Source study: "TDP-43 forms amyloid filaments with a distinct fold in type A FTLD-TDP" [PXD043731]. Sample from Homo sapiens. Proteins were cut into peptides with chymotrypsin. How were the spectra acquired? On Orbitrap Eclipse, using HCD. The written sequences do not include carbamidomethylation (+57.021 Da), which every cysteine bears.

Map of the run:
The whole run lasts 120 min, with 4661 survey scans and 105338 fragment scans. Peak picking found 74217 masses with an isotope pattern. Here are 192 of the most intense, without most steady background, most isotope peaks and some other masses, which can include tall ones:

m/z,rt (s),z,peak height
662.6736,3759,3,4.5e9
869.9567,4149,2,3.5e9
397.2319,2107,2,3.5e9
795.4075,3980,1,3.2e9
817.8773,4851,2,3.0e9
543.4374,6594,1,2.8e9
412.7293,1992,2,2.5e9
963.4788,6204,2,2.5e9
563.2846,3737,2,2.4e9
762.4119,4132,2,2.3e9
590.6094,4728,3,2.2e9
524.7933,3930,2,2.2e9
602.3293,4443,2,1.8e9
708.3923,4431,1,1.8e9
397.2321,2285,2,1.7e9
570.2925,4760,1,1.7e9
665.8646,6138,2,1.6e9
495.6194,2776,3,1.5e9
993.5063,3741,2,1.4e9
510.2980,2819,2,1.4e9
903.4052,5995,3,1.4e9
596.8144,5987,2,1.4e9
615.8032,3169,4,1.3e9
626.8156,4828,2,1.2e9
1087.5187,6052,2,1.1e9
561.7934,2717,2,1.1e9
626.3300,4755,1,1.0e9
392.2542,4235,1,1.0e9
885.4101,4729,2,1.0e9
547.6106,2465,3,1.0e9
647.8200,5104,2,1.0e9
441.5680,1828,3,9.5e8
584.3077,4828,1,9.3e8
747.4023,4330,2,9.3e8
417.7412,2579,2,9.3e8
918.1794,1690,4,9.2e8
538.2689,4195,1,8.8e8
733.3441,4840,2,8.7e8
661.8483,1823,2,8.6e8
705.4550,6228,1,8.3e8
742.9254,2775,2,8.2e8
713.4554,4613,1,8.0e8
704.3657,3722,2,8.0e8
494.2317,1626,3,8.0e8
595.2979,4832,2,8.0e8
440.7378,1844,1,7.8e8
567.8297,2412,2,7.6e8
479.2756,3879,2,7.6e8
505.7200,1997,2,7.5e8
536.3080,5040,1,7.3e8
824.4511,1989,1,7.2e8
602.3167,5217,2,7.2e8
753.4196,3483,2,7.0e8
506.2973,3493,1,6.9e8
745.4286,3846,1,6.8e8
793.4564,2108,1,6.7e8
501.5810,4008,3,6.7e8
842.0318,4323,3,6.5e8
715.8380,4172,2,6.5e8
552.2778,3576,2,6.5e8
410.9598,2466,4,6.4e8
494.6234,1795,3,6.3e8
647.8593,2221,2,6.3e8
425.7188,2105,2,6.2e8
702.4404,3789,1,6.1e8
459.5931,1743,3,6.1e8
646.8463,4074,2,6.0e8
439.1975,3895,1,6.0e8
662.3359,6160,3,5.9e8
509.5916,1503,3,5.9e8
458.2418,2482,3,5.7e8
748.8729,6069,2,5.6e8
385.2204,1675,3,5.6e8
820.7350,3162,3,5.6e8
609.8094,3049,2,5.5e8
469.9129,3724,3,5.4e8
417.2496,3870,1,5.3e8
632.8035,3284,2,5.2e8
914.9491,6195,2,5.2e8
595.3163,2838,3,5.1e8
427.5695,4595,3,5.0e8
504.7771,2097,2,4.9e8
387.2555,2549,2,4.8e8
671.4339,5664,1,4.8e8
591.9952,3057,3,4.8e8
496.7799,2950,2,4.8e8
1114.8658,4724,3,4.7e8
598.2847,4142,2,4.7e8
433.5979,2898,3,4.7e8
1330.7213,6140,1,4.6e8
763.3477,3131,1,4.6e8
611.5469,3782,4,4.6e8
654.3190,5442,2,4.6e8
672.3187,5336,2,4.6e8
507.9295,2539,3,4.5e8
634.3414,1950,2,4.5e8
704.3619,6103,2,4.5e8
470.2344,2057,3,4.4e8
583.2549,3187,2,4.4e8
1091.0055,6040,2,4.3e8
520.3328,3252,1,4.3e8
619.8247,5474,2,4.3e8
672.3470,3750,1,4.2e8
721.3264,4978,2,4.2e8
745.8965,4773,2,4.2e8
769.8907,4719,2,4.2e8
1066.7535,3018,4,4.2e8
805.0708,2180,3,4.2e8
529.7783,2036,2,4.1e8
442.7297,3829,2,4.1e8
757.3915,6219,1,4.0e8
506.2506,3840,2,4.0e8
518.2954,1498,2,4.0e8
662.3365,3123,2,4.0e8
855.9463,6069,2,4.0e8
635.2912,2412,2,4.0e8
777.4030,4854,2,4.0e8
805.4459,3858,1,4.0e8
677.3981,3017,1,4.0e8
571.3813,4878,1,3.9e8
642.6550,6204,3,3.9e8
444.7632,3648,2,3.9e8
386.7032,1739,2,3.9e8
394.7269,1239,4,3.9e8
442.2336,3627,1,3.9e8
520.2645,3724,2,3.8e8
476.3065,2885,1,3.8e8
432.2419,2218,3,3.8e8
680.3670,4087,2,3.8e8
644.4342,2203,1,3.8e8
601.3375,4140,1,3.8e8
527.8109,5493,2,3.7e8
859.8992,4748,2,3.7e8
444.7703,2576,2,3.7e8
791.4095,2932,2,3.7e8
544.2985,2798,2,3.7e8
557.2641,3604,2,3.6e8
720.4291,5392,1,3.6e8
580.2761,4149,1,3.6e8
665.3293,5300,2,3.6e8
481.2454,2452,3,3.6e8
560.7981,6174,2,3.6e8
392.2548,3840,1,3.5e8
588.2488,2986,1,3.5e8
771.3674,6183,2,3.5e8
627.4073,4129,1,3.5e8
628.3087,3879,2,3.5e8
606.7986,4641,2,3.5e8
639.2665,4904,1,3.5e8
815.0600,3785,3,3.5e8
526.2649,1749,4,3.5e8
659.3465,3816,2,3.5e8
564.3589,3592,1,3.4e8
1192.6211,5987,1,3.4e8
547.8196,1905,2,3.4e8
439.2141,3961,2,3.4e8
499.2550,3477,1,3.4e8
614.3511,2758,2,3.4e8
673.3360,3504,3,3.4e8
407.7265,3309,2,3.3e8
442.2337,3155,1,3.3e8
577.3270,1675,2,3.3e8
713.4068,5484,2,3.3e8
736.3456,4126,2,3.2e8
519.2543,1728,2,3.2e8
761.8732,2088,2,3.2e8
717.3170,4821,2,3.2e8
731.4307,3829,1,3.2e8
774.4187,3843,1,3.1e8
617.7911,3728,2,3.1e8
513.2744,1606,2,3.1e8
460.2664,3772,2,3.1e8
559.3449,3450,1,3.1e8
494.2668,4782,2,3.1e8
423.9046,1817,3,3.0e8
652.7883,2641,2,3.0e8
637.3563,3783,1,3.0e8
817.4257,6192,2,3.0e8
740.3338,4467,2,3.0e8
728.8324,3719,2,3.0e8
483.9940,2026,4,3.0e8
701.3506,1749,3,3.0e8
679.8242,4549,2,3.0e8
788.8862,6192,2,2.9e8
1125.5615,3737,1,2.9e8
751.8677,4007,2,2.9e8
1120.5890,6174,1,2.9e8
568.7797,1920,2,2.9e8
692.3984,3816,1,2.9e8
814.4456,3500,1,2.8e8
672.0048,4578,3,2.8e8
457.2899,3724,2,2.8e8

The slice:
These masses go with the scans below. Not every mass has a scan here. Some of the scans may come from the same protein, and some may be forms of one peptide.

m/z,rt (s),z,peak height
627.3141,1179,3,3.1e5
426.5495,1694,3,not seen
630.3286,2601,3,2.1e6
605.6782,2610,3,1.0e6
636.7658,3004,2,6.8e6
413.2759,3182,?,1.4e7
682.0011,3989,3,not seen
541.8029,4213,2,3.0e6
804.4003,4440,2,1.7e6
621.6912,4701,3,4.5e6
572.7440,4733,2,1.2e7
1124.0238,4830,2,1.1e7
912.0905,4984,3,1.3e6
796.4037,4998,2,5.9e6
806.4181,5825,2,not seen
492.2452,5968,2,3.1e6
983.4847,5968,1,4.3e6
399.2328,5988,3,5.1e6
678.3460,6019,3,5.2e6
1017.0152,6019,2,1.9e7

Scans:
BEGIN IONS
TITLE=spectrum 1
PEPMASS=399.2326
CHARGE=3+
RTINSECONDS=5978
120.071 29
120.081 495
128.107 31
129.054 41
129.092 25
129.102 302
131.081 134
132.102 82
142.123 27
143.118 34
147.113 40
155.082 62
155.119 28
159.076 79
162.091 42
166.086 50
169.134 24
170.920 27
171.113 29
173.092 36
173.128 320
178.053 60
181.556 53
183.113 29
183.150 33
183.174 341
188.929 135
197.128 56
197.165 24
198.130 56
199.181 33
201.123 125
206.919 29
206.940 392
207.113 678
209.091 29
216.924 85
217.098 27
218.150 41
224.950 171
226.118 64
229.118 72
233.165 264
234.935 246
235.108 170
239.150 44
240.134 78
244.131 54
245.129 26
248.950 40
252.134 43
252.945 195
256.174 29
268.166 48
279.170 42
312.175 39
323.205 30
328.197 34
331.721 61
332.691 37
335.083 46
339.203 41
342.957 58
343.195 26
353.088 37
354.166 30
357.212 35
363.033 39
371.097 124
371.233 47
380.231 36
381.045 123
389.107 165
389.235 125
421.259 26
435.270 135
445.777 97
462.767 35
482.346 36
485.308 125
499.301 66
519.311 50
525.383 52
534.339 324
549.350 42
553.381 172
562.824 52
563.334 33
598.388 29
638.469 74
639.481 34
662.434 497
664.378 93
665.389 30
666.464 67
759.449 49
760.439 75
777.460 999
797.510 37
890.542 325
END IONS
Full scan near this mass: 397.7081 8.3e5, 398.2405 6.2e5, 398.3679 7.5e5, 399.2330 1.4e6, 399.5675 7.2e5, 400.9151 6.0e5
Top hit: ASFIDKVRFL - 0.99
Peak identities:
mz,ion
120.08,immonium F
131.08,a2+
132.10,y1+
159.08,b2+
279.17,y2+
323.21,y5-NH3++
331.72,y5++
343.20,internal DKV
357.21,internal IDK
380.23,y6-H2O++
389.24,y6++
435.27,y3+
445.78,y7++
499.30,internal DKVR
519.31,y8++
534.34,y4+
562.82,y9++
662.43,y5+
759.45,y6-H2O+
760.44,y6-NH3+
777.46,y6+
890.54,y7+

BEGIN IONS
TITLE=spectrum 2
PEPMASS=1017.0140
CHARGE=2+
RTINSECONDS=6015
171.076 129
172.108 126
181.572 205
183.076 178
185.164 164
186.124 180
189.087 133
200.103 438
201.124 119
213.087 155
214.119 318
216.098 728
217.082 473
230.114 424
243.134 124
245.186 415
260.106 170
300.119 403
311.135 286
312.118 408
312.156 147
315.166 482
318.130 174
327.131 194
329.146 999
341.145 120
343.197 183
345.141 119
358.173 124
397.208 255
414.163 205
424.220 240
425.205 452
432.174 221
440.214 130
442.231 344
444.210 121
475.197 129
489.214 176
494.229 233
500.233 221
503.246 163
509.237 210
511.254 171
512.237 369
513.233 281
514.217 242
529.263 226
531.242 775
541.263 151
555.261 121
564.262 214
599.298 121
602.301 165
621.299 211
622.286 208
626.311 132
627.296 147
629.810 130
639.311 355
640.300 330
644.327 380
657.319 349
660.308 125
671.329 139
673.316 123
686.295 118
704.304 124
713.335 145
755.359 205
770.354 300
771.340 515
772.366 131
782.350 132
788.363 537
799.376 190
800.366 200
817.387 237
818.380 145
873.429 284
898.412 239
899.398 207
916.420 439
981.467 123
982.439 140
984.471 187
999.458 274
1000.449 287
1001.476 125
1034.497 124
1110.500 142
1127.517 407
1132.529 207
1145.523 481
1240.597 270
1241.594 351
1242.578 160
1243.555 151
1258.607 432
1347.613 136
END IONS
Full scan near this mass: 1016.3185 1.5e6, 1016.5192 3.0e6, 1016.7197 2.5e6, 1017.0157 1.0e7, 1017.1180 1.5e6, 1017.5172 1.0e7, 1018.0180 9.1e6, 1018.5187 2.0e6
Top hit: QAELSQMQTQISETNVIL - 0.99
Peak identities:
mz,ion
172.11,a2+
183.08,b2-NH3+
186.12,internal NV-CO
189.09,internal SE-CO
200.10,b2+
201.12,internal LS
214.12,internal NV
216.10,internal SQ
217.08,internal SE
230.11,internal QT
243.13,internal EL
245.19,y2+
260.11,internal QM
300.12,internal SET-H2O
311.14,b3-H2O+
312.12,b3-NH3+
315.17,internal TNV
318.13,internal SET
327.13,internal ETN-H2O
329.15,b3+
343.20,internal TQI
345.14,internal ETN
358.17,internal QTQ
424.22,b4-H2O+
425.21,b4-NH3+
432.17,internal SETN
442.23,b4+
444.21,internal ETNV
475.20,internal SQMQ
489.21,internal QMQT
511.25,b5-H2O+
512.24,b5-NH3+
529.26,b5+
639.31,b6-H2O+
640.30,b6-NH3+
657.32,b6+
770.35,b7-H2O+
771.34,b7-NH3+
788.36,b7+
898.41,b8-H2O+
899.40,b8-NH3+
916.42,b8+
999.46,b9-H2O+
1000.45,b9-NH3+
1127.52,b10-H2O+
1145.52,b10+
1240.60,b11-H2O+
1241.59,b11-NH3+
1258.61,b11+

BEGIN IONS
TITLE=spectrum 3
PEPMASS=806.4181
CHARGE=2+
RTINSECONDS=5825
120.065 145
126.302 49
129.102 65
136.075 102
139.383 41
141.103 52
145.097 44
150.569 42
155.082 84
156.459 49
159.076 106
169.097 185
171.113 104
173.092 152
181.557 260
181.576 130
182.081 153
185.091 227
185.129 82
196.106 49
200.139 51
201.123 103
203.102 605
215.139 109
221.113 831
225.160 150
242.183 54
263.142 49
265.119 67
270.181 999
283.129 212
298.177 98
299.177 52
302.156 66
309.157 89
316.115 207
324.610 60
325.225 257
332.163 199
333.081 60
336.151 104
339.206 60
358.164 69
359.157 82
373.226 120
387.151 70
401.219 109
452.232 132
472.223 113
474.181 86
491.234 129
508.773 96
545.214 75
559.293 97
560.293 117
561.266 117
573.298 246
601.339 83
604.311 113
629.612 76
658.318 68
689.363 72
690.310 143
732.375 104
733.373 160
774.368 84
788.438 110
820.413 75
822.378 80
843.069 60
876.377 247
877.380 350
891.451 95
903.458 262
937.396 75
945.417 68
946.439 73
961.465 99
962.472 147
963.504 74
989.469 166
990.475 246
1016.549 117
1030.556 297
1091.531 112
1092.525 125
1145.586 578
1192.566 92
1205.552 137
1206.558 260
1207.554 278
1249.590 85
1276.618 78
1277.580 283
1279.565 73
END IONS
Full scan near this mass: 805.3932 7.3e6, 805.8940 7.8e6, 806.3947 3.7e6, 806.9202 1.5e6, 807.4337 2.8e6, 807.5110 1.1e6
Top hit: M[Oxidation]NTKLALDLEIATY - 0.99
Peak identities:
mz,ion
136.08,immonium Y
182.08,y1+
265.12,y2-H2O+
283.13,y2+
336.15,y3-H2O+
452.23,b8++
491.23,b4+
508.77,b9++
573.30,b10++
604.31,b5+
658.32,b6-NH3+
788.44,b7+
903.46,b8+
1016.55,b9+
1145.59,b10+

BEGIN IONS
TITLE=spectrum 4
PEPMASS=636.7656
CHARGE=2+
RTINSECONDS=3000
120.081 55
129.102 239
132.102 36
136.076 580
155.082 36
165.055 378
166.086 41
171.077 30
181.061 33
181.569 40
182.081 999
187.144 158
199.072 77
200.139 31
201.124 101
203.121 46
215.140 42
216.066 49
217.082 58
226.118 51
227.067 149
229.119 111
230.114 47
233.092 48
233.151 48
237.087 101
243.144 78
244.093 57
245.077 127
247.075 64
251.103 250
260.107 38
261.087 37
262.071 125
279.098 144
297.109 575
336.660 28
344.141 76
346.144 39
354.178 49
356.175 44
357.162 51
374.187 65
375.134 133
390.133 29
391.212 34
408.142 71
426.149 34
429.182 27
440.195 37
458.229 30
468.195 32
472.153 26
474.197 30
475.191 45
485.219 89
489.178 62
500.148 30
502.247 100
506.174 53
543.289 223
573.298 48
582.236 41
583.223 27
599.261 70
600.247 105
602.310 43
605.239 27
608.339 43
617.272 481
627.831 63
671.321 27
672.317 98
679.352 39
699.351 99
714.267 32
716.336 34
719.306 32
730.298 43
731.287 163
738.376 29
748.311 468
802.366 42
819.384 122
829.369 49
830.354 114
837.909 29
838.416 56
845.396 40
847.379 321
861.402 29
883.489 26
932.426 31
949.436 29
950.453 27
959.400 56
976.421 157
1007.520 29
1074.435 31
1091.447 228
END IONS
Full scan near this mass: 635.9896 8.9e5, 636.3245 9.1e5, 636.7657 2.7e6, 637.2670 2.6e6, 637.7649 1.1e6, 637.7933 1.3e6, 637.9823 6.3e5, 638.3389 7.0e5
Top hit: KNMQDMVEDY - 0.99
Peak identities:
mz,ion
136.08,immonium Y
182.08,y1+
201.12,internal VE-CO
217.08,internal ED-CO
226.12,b2-NH3+
227.07,internal ED-H2O
229.12,internal VE
243.14,b2+
244.09,internal QD
245.08,internal ED
247.08,internal DM
260.11,internal MQ
279.10,y2-H2O+
297.11,y2+
346.14,internal DMV
356.18,b3-H2O+
357.16,b3-NH3+
374.19,b3+
375.13,internal MQD
408.14,y3-H2O+
426.15,y3+
485.22,b4-NH3+
489.18,internal NMQD
502.25,b4+
506.17,internal MQDM
599.26,b5-H2O+
600.25,b5-NH3+
617.27,b5+
730.30,b6-H2O+
731.29,b6-NH3+
748.31,b6+
819.38,a7+
829.37,b7-H2O+
830.35,b7-NH3+
847.38,b7+
959.40,b8-NH3+
976.42,b8+
1074.44,b9-NH3+
1091.45,b9+

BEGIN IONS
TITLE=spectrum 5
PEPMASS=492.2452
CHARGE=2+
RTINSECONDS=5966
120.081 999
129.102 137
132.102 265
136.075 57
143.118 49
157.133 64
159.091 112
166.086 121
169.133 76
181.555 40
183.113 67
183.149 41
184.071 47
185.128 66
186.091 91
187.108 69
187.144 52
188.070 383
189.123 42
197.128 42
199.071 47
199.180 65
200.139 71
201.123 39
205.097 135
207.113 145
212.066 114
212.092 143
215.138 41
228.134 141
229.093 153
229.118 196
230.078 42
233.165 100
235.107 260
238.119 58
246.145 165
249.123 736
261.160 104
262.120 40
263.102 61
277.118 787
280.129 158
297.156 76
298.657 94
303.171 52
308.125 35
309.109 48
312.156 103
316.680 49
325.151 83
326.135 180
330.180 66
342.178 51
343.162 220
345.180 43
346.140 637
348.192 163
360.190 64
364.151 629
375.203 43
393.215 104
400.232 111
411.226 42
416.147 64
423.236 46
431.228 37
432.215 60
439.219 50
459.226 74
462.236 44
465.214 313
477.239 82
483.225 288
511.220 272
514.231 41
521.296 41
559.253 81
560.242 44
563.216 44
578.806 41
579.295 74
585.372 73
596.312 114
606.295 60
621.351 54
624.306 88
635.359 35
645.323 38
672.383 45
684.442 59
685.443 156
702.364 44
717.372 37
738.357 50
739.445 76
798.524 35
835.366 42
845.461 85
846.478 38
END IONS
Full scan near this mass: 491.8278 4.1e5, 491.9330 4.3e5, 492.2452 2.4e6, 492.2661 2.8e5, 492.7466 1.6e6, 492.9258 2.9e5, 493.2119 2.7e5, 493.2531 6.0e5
Top hit: FESFINNL - 0.99
Peak identities:
mz,ion
120.08,immonium F
132.10,y1+
207.11,internal SF-CO
228.13,y2-H2O+
229.09,internal NN
229.12,y2-NH3+
233.17,internal FI-CO
235.11,internal SF
246.15,y2+
249.12,a2+
261.16,internal FI
277.12,b2+
330.18,internal SFI-H2O
342.18,y3-H2O+
343.16,y3-NH3+
346.14,b3-H2O+
348.19,internal SFI
360.19,y3+
364.15,b3+
375.20,internal FIN
462.24,internal SFIN
483.23,a4+
511.22,b4+
596.31,a5+
606.30,b5-H2O+
624.31,b5+
738.36,b6+
835.37,b7-NH3+

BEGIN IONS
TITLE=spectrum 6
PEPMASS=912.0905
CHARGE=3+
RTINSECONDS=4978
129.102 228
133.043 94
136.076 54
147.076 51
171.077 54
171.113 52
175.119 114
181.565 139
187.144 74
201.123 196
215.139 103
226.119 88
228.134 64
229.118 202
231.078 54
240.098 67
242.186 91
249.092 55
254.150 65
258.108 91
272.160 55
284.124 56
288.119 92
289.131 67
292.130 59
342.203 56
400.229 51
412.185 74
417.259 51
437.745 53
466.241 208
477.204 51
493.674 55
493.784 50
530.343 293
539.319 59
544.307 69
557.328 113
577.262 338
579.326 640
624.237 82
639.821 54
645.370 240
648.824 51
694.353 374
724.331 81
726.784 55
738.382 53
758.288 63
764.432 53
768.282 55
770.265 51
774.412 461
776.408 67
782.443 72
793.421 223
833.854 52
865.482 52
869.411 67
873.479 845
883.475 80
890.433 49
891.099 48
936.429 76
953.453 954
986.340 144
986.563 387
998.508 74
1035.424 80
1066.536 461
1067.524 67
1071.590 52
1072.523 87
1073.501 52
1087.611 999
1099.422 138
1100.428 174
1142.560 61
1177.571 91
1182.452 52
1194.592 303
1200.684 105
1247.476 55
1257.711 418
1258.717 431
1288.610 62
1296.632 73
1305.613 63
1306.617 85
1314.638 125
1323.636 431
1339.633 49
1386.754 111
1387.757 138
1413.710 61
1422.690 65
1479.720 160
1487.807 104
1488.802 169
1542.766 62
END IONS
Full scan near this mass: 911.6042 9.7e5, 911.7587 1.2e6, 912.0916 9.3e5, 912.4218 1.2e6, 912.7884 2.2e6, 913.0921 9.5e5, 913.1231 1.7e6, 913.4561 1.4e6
Top hit: KNMQDM[Oxidation]VEDYRNKYEDEINKR - 0.50; KNM[Oxidation]QDMVEDYRNKYEDEINKR - 0.30
Too few site-determining ions to place the modification firmly.
Peak identities (first sequence):
mz,ion
136.08,immonium Y
175.12,y1+
226.12,b2-NH3+
400.23,y3-NH3+
417.26,y3+
530.34,y4+
774.41,y6+
936.43,y14++
1066.54,y8+
1177.57,y9-NH3+
1194.59,y9+

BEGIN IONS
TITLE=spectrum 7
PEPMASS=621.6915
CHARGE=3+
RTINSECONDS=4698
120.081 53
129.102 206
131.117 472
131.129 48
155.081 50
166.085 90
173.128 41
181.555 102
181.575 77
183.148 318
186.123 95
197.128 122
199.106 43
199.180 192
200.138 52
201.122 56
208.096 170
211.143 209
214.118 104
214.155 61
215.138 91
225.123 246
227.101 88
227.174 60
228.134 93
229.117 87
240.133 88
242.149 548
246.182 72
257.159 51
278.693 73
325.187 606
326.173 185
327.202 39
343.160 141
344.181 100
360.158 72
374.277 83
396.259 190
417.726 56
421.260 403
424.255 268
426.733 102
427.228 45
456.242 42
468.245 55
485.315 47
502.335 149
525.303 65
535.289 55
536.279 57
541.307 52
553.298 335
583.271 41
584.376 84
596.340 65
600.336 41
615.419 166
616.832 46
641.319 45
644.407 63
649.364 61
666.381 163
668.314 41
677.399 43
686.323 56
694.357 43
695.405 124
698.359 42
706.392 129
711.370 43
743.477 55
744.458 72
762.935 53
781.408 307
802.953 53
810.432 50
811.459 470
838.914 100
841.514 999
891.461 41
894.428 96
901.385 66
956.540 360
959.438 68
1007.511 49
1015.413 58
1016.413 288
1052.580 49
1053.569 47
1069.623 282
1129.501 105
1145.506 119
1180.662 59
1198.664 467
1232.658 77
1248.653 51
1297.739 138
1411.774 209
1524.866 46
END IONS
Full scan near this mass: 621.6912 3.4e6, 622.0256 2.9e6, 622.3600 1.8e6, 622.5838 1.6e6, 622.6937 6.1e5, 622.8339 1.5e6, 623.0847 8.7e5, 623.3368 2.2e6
Top hit: LQPLNVEIDPEIQKVK - 0.99
Peak identities:
mz,ion
129.10,y1-H2O+
214.16,a2+
225.12,b2-NH3+
242.15,b2+
246.18,y2+
325.19,internal PLN
326.17,internal IDP
327.20,internal LNV
343.16,internal NVE
374.28,y3+
421.26,y7++
424.26,internal PLNV
456.24,internal LNVE
468.25,internal PEIQ
502.34,y4+
541.31,y14+++
553.30,internal PLNVE
596.34,internal PEIQK
615.42,y5+
649.36,y11++
666.38,internal PLNVEI
695.41,internal PEIQKV
706.39,y12++
744.46,y6+
762.94,y13++
802.95,y14-NH3++
811.46,y14++
841.51,y7+
956.54,y8+
1069.62,y9+
1180.66,y10-H2O+
1198.66,y10+
1248.65,b11+
1297.74,y11+
1411.77,y12+
1524.87,y13+

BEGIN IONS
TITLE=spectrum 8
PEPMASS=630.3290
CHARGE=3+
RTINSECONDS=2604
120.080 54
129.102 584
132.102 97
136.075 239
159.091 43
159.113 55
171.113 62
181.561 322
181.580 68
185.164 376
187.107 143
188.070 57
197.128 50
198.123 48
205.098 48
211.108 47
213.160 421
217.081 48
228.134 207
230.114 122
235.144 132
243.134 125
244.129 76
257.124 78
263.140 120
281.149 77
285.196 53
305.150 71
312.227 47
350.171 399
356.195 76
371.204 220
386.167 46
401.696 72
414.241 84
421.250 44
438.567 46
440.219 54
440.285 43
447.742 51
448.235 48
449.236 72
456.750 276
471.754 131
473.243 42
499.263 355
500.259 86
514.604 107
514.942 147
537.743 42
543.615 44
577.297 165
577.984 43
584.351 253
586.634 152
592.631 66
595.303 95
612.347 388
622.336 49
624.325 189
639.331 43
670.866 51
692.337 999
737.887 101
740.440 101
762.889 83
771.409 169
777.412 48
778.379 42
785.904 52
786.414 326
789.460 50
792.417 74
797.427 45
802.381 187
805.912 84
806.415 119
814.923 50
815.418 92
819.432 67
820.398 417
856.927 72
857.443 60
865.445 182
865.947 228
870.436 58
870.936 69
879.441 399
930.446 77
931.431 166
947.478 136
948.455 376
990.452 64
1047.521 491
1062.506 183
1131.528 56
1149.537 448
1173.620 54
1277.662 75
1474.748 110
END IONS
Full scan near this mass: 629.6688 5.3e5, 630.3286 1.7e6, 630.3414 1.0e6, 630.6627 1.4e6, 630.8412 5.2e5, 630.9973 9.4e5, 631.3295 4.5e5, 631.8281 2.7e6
Top hit: RVDQLKSDQSRLDSEL - 0.99
Peak identities:
mz,ion
120.08,b2-NH3++
132.10,y1+
243.13,y2-H2O+
371.20,b3+
401.70,y7-NH3++
414.24,b7++
471.75,b8++
499.26,b4+
584.35,a5+
612.35,b5+
624.33,prec-H2O+++
740.44,b6+
762.89,b13-NH3++
771.41,b13++
805.91,b14-H2O++
806.42,b14-NH3++
814.92,b14++
815.42,b14++ 13C
819.43,y7+
870.44,b15-H2O++
870.94,b15-NH3++
879.44,b15++
930.45,y8-NH3+
947.48,y8+
1062.51,y9+
1131.53,y10-H2O+
1149.54,y10+

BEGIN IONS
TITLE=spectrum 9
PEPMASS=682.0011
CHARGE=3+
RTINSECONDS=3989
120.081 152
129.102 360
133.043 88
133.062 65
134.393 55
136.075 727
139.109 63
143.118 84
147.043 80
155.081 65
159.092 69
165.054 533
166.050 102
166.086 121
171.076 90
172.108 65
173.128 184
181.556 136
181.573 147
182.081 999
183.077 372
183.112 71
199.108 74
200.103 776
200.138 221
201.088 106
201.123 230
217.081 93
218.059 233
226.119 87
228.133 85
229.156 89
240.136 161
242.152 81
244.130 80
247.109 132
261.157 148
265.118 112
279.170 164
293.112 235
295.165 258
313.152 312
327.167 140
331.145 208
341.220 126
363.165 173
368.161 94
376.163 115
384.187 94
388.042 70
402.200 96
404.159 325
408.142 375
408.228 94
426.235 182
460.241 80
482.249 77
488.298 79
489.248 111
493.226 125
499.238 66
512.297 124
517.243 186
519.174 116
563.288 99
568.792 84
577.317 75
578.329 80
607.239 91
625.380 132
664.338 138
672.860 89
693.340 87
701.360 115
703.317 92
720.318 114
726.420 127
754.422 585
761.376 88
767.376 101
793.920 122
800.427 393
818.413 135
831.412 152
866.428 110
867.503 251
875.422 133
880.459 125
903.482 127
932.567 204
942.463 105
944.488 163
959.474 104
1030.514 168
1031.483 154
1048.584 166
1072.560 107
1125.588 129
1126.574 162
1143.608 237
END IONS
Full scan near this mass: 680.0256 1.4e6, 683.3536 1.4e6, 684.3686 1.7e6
Top hit: AQYEDIAQKSKAEAESLY - 0.99
Peak identities:
mz,ion
136.08,immonium Y
172.11,a2+
182.08,y1+
183.08,b2-NH3+
200.10,b2+
295.17,y2+
363.17,b3+
408.14,internal YED
493.23,y4-H2O+
499.24,y9++
563.29,y10++
607.24,b5+
720.32,b6+
767.38,b14++
866.43,b16-H2O++
875.42,b16++
1125.59,y10+

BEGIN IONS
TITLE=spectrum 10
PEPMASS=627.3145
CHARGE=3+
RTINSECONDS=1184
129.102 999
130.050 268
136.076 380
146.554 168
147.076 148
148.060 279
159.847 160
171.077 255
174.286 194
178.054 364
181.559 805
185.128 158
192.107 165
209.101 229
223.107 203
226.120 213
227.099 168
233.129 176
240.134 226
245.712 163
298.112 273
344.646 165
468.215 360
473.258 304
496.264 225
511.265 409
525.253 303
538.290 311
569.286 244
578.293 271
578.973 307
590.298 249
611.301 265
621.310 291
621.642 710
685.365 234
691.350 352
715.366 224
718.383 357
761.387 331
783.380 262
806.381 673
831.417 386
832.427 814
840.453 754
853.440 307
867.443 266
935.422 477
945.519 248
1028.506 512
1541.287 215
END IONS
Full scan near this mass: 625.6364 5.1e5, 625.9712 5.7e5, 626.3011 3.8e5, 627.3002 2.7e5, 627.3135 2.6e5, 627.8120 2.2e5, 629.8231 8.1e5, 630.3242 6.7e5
Top hit: RNKYEDEINKRTNAE - 0.99
Peak identities:
mz,ion
130.05,y1-H2O+
136.08,immonium Y
148.06,y1+
468.22,b7++
473.26,y8++
590.30,y5+
621.31,prec-H2O+++
621.64,prec-NH3+++
691.35,b5+
715.37,b11-NH3++
718.38,y6+
806.38,b6+
831.42,b13++
832.43,y7+
935.42,b7+
945.52,y8+

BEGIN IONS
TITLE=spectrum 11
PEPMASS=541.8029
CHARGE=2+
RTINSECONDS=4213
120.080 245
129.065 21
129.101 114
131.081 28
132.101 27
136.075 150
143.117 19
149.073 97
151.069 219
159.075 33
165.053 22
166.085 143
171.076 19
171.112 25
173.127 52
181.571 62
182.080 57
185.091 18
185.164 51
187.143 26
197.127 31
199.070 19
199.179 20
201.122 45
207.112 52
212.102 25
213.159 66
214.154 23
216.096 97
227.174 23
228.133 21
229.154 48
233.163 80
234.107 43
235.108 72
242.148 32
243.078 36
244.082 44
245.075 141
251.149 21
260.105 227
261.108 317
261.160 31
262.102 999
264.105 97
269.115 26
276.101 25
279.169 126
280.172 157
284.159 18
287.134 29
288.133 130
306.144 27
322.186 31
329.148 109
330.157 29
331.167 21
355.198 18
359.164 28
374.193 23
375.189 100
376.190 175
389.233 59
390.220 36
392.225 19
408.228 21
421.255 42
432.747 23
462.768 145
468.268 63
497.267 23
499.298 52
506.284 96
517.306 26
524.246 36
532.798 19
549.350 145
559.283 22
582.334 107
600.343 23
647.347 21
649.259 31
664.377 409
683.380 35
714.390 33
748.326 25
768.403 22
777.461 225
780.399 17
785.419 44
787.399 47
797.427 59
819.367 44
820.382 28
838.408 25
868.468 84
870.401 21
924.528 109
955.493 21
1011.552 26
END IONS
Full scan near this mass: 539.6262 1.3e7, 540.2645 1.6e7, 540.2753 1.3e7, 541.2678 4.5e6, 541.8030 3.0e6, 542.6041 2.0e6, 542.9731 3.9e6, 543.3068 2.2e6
Against scan 1, the neutral mass is about 113.08 Da lighter. Recurring here: that scan's b2+. Shifted by that mass: that scan's y2+ to 166.09 (y1+ here), y3+ to 322.19 (y2+ here), y4+ to 421.26 (y3+ here), y5+ to 549.35 (y4+ here), y6+ to 664.38 (y5+ here).
Top hit: ASFIDKVRF - 0.99
Peak identities:
mz,ion
120.08,immonium F
131.08,a2+
159.08,b2+
166.09,y1+
288.13,b3-H2O+
306.14,b3+
322.19,y2+
389.23,y6++
421.26,y3+
462.77,y7++
499.30,internal DKVR
506.28,y8++
532.80,prec-H2O++
549.35,y4+
647.35,y5-NH3+
664.38,y5+
777.46,y6+
924.53,y7+
1011.55,y8+

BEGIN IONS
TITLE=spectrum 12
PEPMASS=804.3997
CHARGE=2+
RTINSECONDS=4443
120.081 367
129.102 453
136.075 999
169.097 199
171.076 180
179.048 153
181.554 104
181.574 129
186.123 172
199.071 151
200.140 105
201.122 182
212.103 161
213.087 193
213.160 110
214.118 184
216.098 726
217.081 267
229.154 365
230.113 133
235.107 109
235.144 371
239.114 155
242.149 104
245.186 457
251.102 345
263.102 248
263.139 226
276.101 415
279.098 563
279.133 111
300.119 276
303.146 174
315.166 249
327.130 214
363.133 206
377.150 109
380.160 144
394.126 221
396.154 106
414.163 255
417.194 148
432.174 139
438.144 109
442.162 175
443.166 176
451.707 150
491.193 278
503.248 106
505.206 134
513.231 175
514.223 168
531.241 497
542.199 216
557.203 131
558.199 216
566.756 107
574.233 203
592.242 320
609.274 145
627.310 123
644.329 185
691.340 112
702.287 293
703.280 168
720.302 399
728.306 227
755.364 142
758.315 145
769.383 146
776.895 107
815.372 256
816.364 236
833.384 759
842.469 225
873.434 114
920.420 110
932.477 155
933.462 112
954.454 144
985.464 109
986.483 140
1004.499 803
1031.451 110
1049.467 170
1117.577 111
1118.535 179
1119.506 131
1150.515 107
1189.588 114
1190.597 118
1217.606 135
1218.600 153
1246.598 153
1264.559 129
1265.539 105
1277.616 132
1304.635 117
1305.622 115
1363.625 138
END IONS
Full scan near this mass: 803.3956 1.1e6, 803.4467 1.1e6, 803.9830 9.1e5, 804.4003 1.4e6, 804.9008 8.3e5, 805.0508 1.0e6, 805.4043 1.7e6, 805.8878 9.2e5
Relative to scan 2, this peptide measures about 425.23 Da lighter. Recurring here: that scan's y2+. Shifted by that mass: that scan's b7+ to 363.13 (b3+ here), b8+ to 491.19 (b4+ here), b10+ to 720.30 (b6+ here), b11+ to 833.38 (b7+ here).
Top hit: SQM[Oxidation]QTQISETNVIL - 0.99
Peak identities:
mz,ion
199.07,b2-NH3+
216.10,b2+
245.19,y2+
315.17,internal TNV
363.13,b3+
377.15,internal M[Oxidation]QT
432.17,internal SETN
491.19,b4+
505.21,internal QM[Oxidation]QT
574.23,b5-H2O+
592.24,b5+
702.29,b6-H2O+
703.28,b6-NH3+
720.30,b6+
769.38,b7-CH4SO+
815.37,b7-H2O+
816.36,b7-NH3+
833.38,b7+
920.42,b8+
985.46,b9-CH4SO+
1031.45,b9-H2O+
1049.47,b9+
1150.52,b10+
1264.56,b11+
1363.63,b12+

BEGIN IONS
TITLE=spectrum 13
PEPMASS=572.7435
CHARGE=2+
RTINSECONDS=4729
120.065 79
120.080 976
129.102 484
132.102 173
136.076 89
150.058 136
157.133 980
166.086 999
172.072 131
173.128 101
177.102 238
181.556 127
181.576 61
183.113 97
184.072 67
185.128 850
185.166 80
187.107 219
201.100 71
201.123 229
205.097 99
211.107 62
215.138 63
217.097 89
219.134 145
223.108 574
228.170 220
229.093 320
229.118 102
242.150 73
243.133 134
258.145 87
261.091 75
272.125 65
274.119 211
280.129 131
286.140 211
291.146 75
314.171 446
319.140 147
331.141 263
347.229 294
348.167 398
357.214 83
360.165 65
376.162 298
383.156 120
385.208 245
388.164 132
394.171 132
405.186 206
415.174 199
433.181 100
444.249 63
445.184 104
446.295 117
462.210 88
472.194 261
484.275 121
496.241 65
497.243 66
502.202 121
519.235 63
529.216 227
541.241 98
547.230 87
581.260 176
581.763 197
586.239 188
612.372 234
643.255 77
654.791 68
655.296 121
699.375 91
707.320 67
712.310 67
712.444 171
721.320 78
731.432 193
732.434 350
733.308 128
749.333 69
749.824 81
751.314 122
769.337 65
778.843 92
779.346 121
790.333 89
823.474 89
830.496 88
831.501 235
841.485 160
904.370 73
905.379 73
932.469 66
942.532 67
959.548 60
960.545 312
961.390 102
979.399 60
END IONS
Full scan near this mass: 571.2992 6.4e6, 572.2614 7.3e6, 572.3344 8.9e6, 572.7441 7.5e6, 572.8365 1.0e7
Top hit: GGGGFGGGGFGGGGF - 0.98
Peak identities:
mz,ion
120.08,immonium F
166.09,y1+
172.07,b3+
205.10,y2-H2O+
223.11,y2+
229.09,b4+
280.13,y3+
319.14,y4-H2O+
348.17,a5+
376.16,b5+
394.17,y5+
405.19,a6+
415.17,b6-H2O+
433.18,b6+
472.19,b7-H2O+
529.22,b8-H2O+
541.24,y6+
547.23,b8+
586.24,b9-H2O+
712.31,y9+
733.31,b10-H2O+
751.31,b10+
790.33,b11-H2O+
904.37,b13-H2O+
905.38,b13-H2O+ 13C
961.39,b14-H2O+
979.40,b14+

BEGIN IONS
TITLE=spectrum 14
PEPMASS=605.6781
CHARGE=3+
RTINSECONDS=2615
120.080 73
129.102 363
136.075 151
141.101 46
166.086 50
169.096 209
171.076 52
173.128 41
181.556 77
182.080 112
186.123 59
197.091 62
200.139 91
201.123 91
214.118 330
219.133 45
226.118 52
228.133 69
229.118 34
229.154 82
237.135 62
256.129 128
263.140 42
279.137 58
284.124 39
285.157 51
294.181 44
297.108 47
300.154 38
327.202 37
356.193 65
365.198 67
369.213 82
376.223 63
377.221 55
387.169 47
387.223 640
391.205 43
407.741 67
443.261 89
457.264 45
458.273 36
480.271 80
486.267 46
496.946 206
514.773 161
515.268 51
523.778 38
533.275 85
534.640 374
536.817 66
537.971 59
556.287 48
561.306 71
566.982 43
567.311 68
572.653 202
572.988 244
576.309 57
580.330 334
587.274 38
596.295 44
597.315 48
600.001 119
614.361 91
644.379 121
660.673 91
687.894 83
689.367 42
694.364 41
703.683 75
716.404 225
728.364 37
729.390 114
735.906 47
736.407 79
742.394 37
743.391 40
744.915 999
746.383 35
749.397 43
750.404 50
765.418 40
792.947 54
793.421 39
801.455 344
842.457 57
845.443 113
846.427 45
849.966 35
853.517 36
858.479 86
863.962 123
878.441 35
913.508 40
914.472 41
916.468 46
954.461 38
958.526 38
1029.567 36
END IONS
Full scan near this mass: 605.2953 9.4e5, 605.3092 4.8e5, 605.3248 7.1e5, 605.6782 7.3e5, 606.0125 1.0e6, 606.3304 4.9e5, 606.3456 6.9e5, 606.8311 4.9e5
Top hit: VNLGGSKSISISVARGGGR - 0.99
Peak identities:
mz,ion
186.12,a2+
197.09,b2-NH3+
214.12,b2+
228.13,internal LGG
285.16,internal NLG
327.20,b3+
387.22,internal SISV
480.27,y10++
496.95,y16+++
534.64,y17+++
536.82,y11++
572.65,y18+++
572.99,y18+++ 13C
580.33,y12++
600.00,prec-NH3+++
644.38,y13++
687.89,y14++
716.40,y15++
735.91,y16-H2O++
736.41,y16-NH3++
742.39,y8-NH3+
744.92,y16++
792.95,y17-NH3++
801.46,y17++
849.97,y18-NH3++
858.48,y18++

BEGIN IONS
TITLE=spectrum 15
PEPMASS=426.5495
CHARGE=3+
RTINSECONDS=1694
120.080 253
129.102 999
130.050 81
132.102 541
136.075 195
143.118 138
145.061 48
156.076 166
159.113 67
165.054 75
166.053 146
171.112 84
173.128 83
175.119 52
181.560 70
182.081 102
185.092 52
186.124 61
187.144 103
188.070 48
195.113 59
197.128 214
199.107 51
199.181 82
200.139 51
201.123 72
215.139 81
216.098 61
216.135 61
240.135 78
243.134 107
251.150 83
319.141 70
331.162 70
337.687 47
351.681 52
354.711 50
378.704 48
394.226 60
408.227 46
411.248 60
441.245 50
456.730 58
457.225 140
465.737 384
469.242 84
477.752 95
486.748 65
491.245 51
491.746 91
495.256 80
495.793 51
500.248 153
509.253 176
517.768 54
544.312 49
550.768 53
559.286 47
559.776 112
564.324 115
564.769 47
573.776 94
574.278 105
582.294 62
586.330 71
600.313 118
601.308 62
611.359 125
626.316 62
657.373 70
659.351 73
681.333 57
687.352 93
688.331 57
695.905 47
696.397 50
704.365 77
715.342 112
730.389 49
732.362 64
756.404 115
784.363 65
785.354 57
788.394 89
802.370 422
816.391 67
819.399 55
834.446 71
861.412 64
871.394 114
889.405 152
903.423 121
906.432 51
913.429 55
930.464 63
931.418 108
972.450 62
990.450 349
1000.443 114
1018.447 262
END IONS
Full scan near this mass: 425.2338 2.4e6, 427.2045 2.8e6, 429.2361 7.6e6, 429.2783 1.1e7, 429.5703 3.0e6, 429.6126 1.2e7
Relative to scan 8, this peptide measures about 611.34 Da lighter. Recurring here: that scan's y1+. Moved by the same mass, divided by the ion's charge: scan 8's b13++ to 465.74 (b8++ here), b14++ to 509.25 (b9++ here), b15++ to 573.78 (b10++ here).
Top hit: KSDQSRLDSEL - 0.99
Peak identities:
mz,ion
132.10,y1+
199.11,b2-NH3+
216.14,b2+
243.13,y2-H2O+
331.16,b3+
351.68,b6++
408.23,b7++
456.73,b8-H2O++
457.23,b8-NH3++
465.74,b8++
500.25,b9-H2O++
509.25,b9++
564.77,b10-H2O++
573.78,b10++
574.28,b10++ 13C
930.46,b8+

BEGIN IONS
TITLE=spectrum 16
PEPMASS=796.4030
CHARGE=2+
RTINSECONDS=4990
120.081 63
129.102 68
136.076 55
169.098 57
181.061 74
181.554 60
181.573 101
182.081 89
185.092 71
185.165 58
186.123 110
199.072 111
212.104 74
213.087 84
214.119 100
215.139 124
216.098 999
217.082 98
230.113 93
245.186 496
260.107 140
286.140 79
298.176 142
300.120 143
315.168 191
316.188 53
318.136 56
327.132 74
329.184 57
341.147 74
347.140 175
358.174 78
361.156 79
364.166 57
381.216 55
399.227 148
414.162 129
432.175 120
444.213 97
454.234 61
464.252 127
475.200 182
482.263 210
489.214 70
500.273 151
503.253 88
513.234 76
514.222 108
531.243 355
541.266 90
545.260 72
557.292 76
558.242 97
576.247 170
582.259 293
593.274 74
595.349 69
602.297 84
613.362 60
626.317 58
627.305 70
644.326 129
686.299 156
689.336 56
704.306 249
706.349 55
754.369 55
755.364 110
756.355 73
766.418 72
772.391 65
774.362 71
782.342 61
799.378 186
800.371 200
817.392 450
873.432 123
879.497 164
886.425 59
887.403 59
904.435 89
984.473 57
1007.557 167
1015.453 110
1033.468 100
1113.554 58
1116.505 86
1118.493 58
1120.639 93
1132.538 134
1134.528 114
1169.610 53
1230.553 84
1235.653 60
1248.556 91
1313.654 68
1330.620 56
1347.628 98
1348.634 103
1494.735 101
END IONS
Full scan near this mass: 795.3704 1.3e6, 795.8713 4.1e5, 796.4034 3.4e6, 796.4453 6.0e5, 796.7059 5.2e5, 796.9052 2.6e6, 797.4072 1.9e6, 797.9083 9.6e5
Against scan 12, the neutral mass is about 15.99 Da lighter. Recurring here: that scan's b2+ and y2+. Moved by the same mass: that scan's b3+ to 347.14, b4+ to 475.20, b5+ to 576.25, b6+ to 704.31, b7+ to 817.39.
Top hit: SQMQTQISETNVIL - 0.99
Peak identities:
mz,ion
199.07,b2-NH3+
216.10,b2+
245.19,y2+
315.17,internal TNV
329.18,internal QIS
347.14,b3+
358.17,internal QTQ
361.16,internal MQT
432.18,internal SETN
444.21,internal ETNV
475.20,b4+
489.21,internal QMQT
558.24,b5-H2O+
576.25,b5+
686.30,b6-H2O+
704.31,b6+
799.38,b7-H2O+
800.37,b7-NH3+
817.39,b7+
887.40,b8-NH3+
1015.45,b9-H2O+
1033.47,b9+
1116.51,b10-H2O+
1230.55,b11-H2O+
1248.56,b11+
1347.63,b12+
1348.63,b12+ 13C

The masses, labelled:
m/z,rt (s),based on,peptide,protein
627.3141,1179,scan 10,RNKYEDEINKRTNAE,KRT1 (or a close relative)
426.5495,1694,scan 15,KSDQSRLDSEL,KRT1 (or a close relative)
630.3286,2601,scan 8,RVDQLKSDQSRLDSEL,KRT1 (or a close relative)
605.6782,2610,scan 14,VNLGGSKSISISVARGGGR,KRT1 (or a close relative)
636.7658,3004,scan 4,KNMQDMVEDY,KRT1 (or a close relative)
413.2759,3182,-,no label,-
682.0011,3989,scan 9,AQYEDIAQKSKAEAESLY,KRT1 (or a close relative)
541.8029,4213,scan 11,ASFIDKVRF,KRT1 (or a close relative)
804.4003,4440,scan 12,SQM[Oxidation]QTQISETNVIL,KRT1 (or a close relative)
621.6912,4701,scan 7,LQPLNVEIDPEIQKVK,KRT1 (or a close relative)
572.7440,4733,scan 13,GGGGFGGGGFGGGGF,KRT1 (or a close relative)
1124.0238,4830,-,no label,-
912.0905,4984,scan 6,KNMQDM[Oxidation]VEDYRNKYEDEINKR (site uncertain),KRT1 (or a close relative)
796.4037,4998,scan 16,SQMQTQISETNVIL,KRT1 (or a close relative)
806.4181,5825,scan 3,M[Oxidation]NTKLALDLEIATY,KRT1 (or a close relative)
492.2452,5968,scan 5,FESFINNL,KRT1 (or a close relative)
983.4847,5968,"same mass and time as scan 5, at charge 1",FESFINNL,KRT1 (or a close relative)
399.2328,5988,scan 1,ASFIDKVRFL,KRT1 (or a close relative)
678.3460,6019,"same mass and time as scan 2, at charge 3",QAELSQMQTQISETNVIL,KRT1 (or a close relative)
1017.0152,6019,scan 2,QAELSQMQTQISETNVIL,KRT1 (or a close relative)

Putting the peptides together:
- Scans 1, 2, 3, 4, 5, 6, 7, 8, 9, 10, 11, 12, 13, 14, 15 and 16: 15 peptides of Keratin, type II cytoskeletal 1 (KRT1, P04264). These scans cover residues 68-86, 95-109, 162-177, 192-201, 231-238, 241-281, 320-337, 356-373 and 469-482 of its 644 residues. 2 of the peptides could also come from a close relative.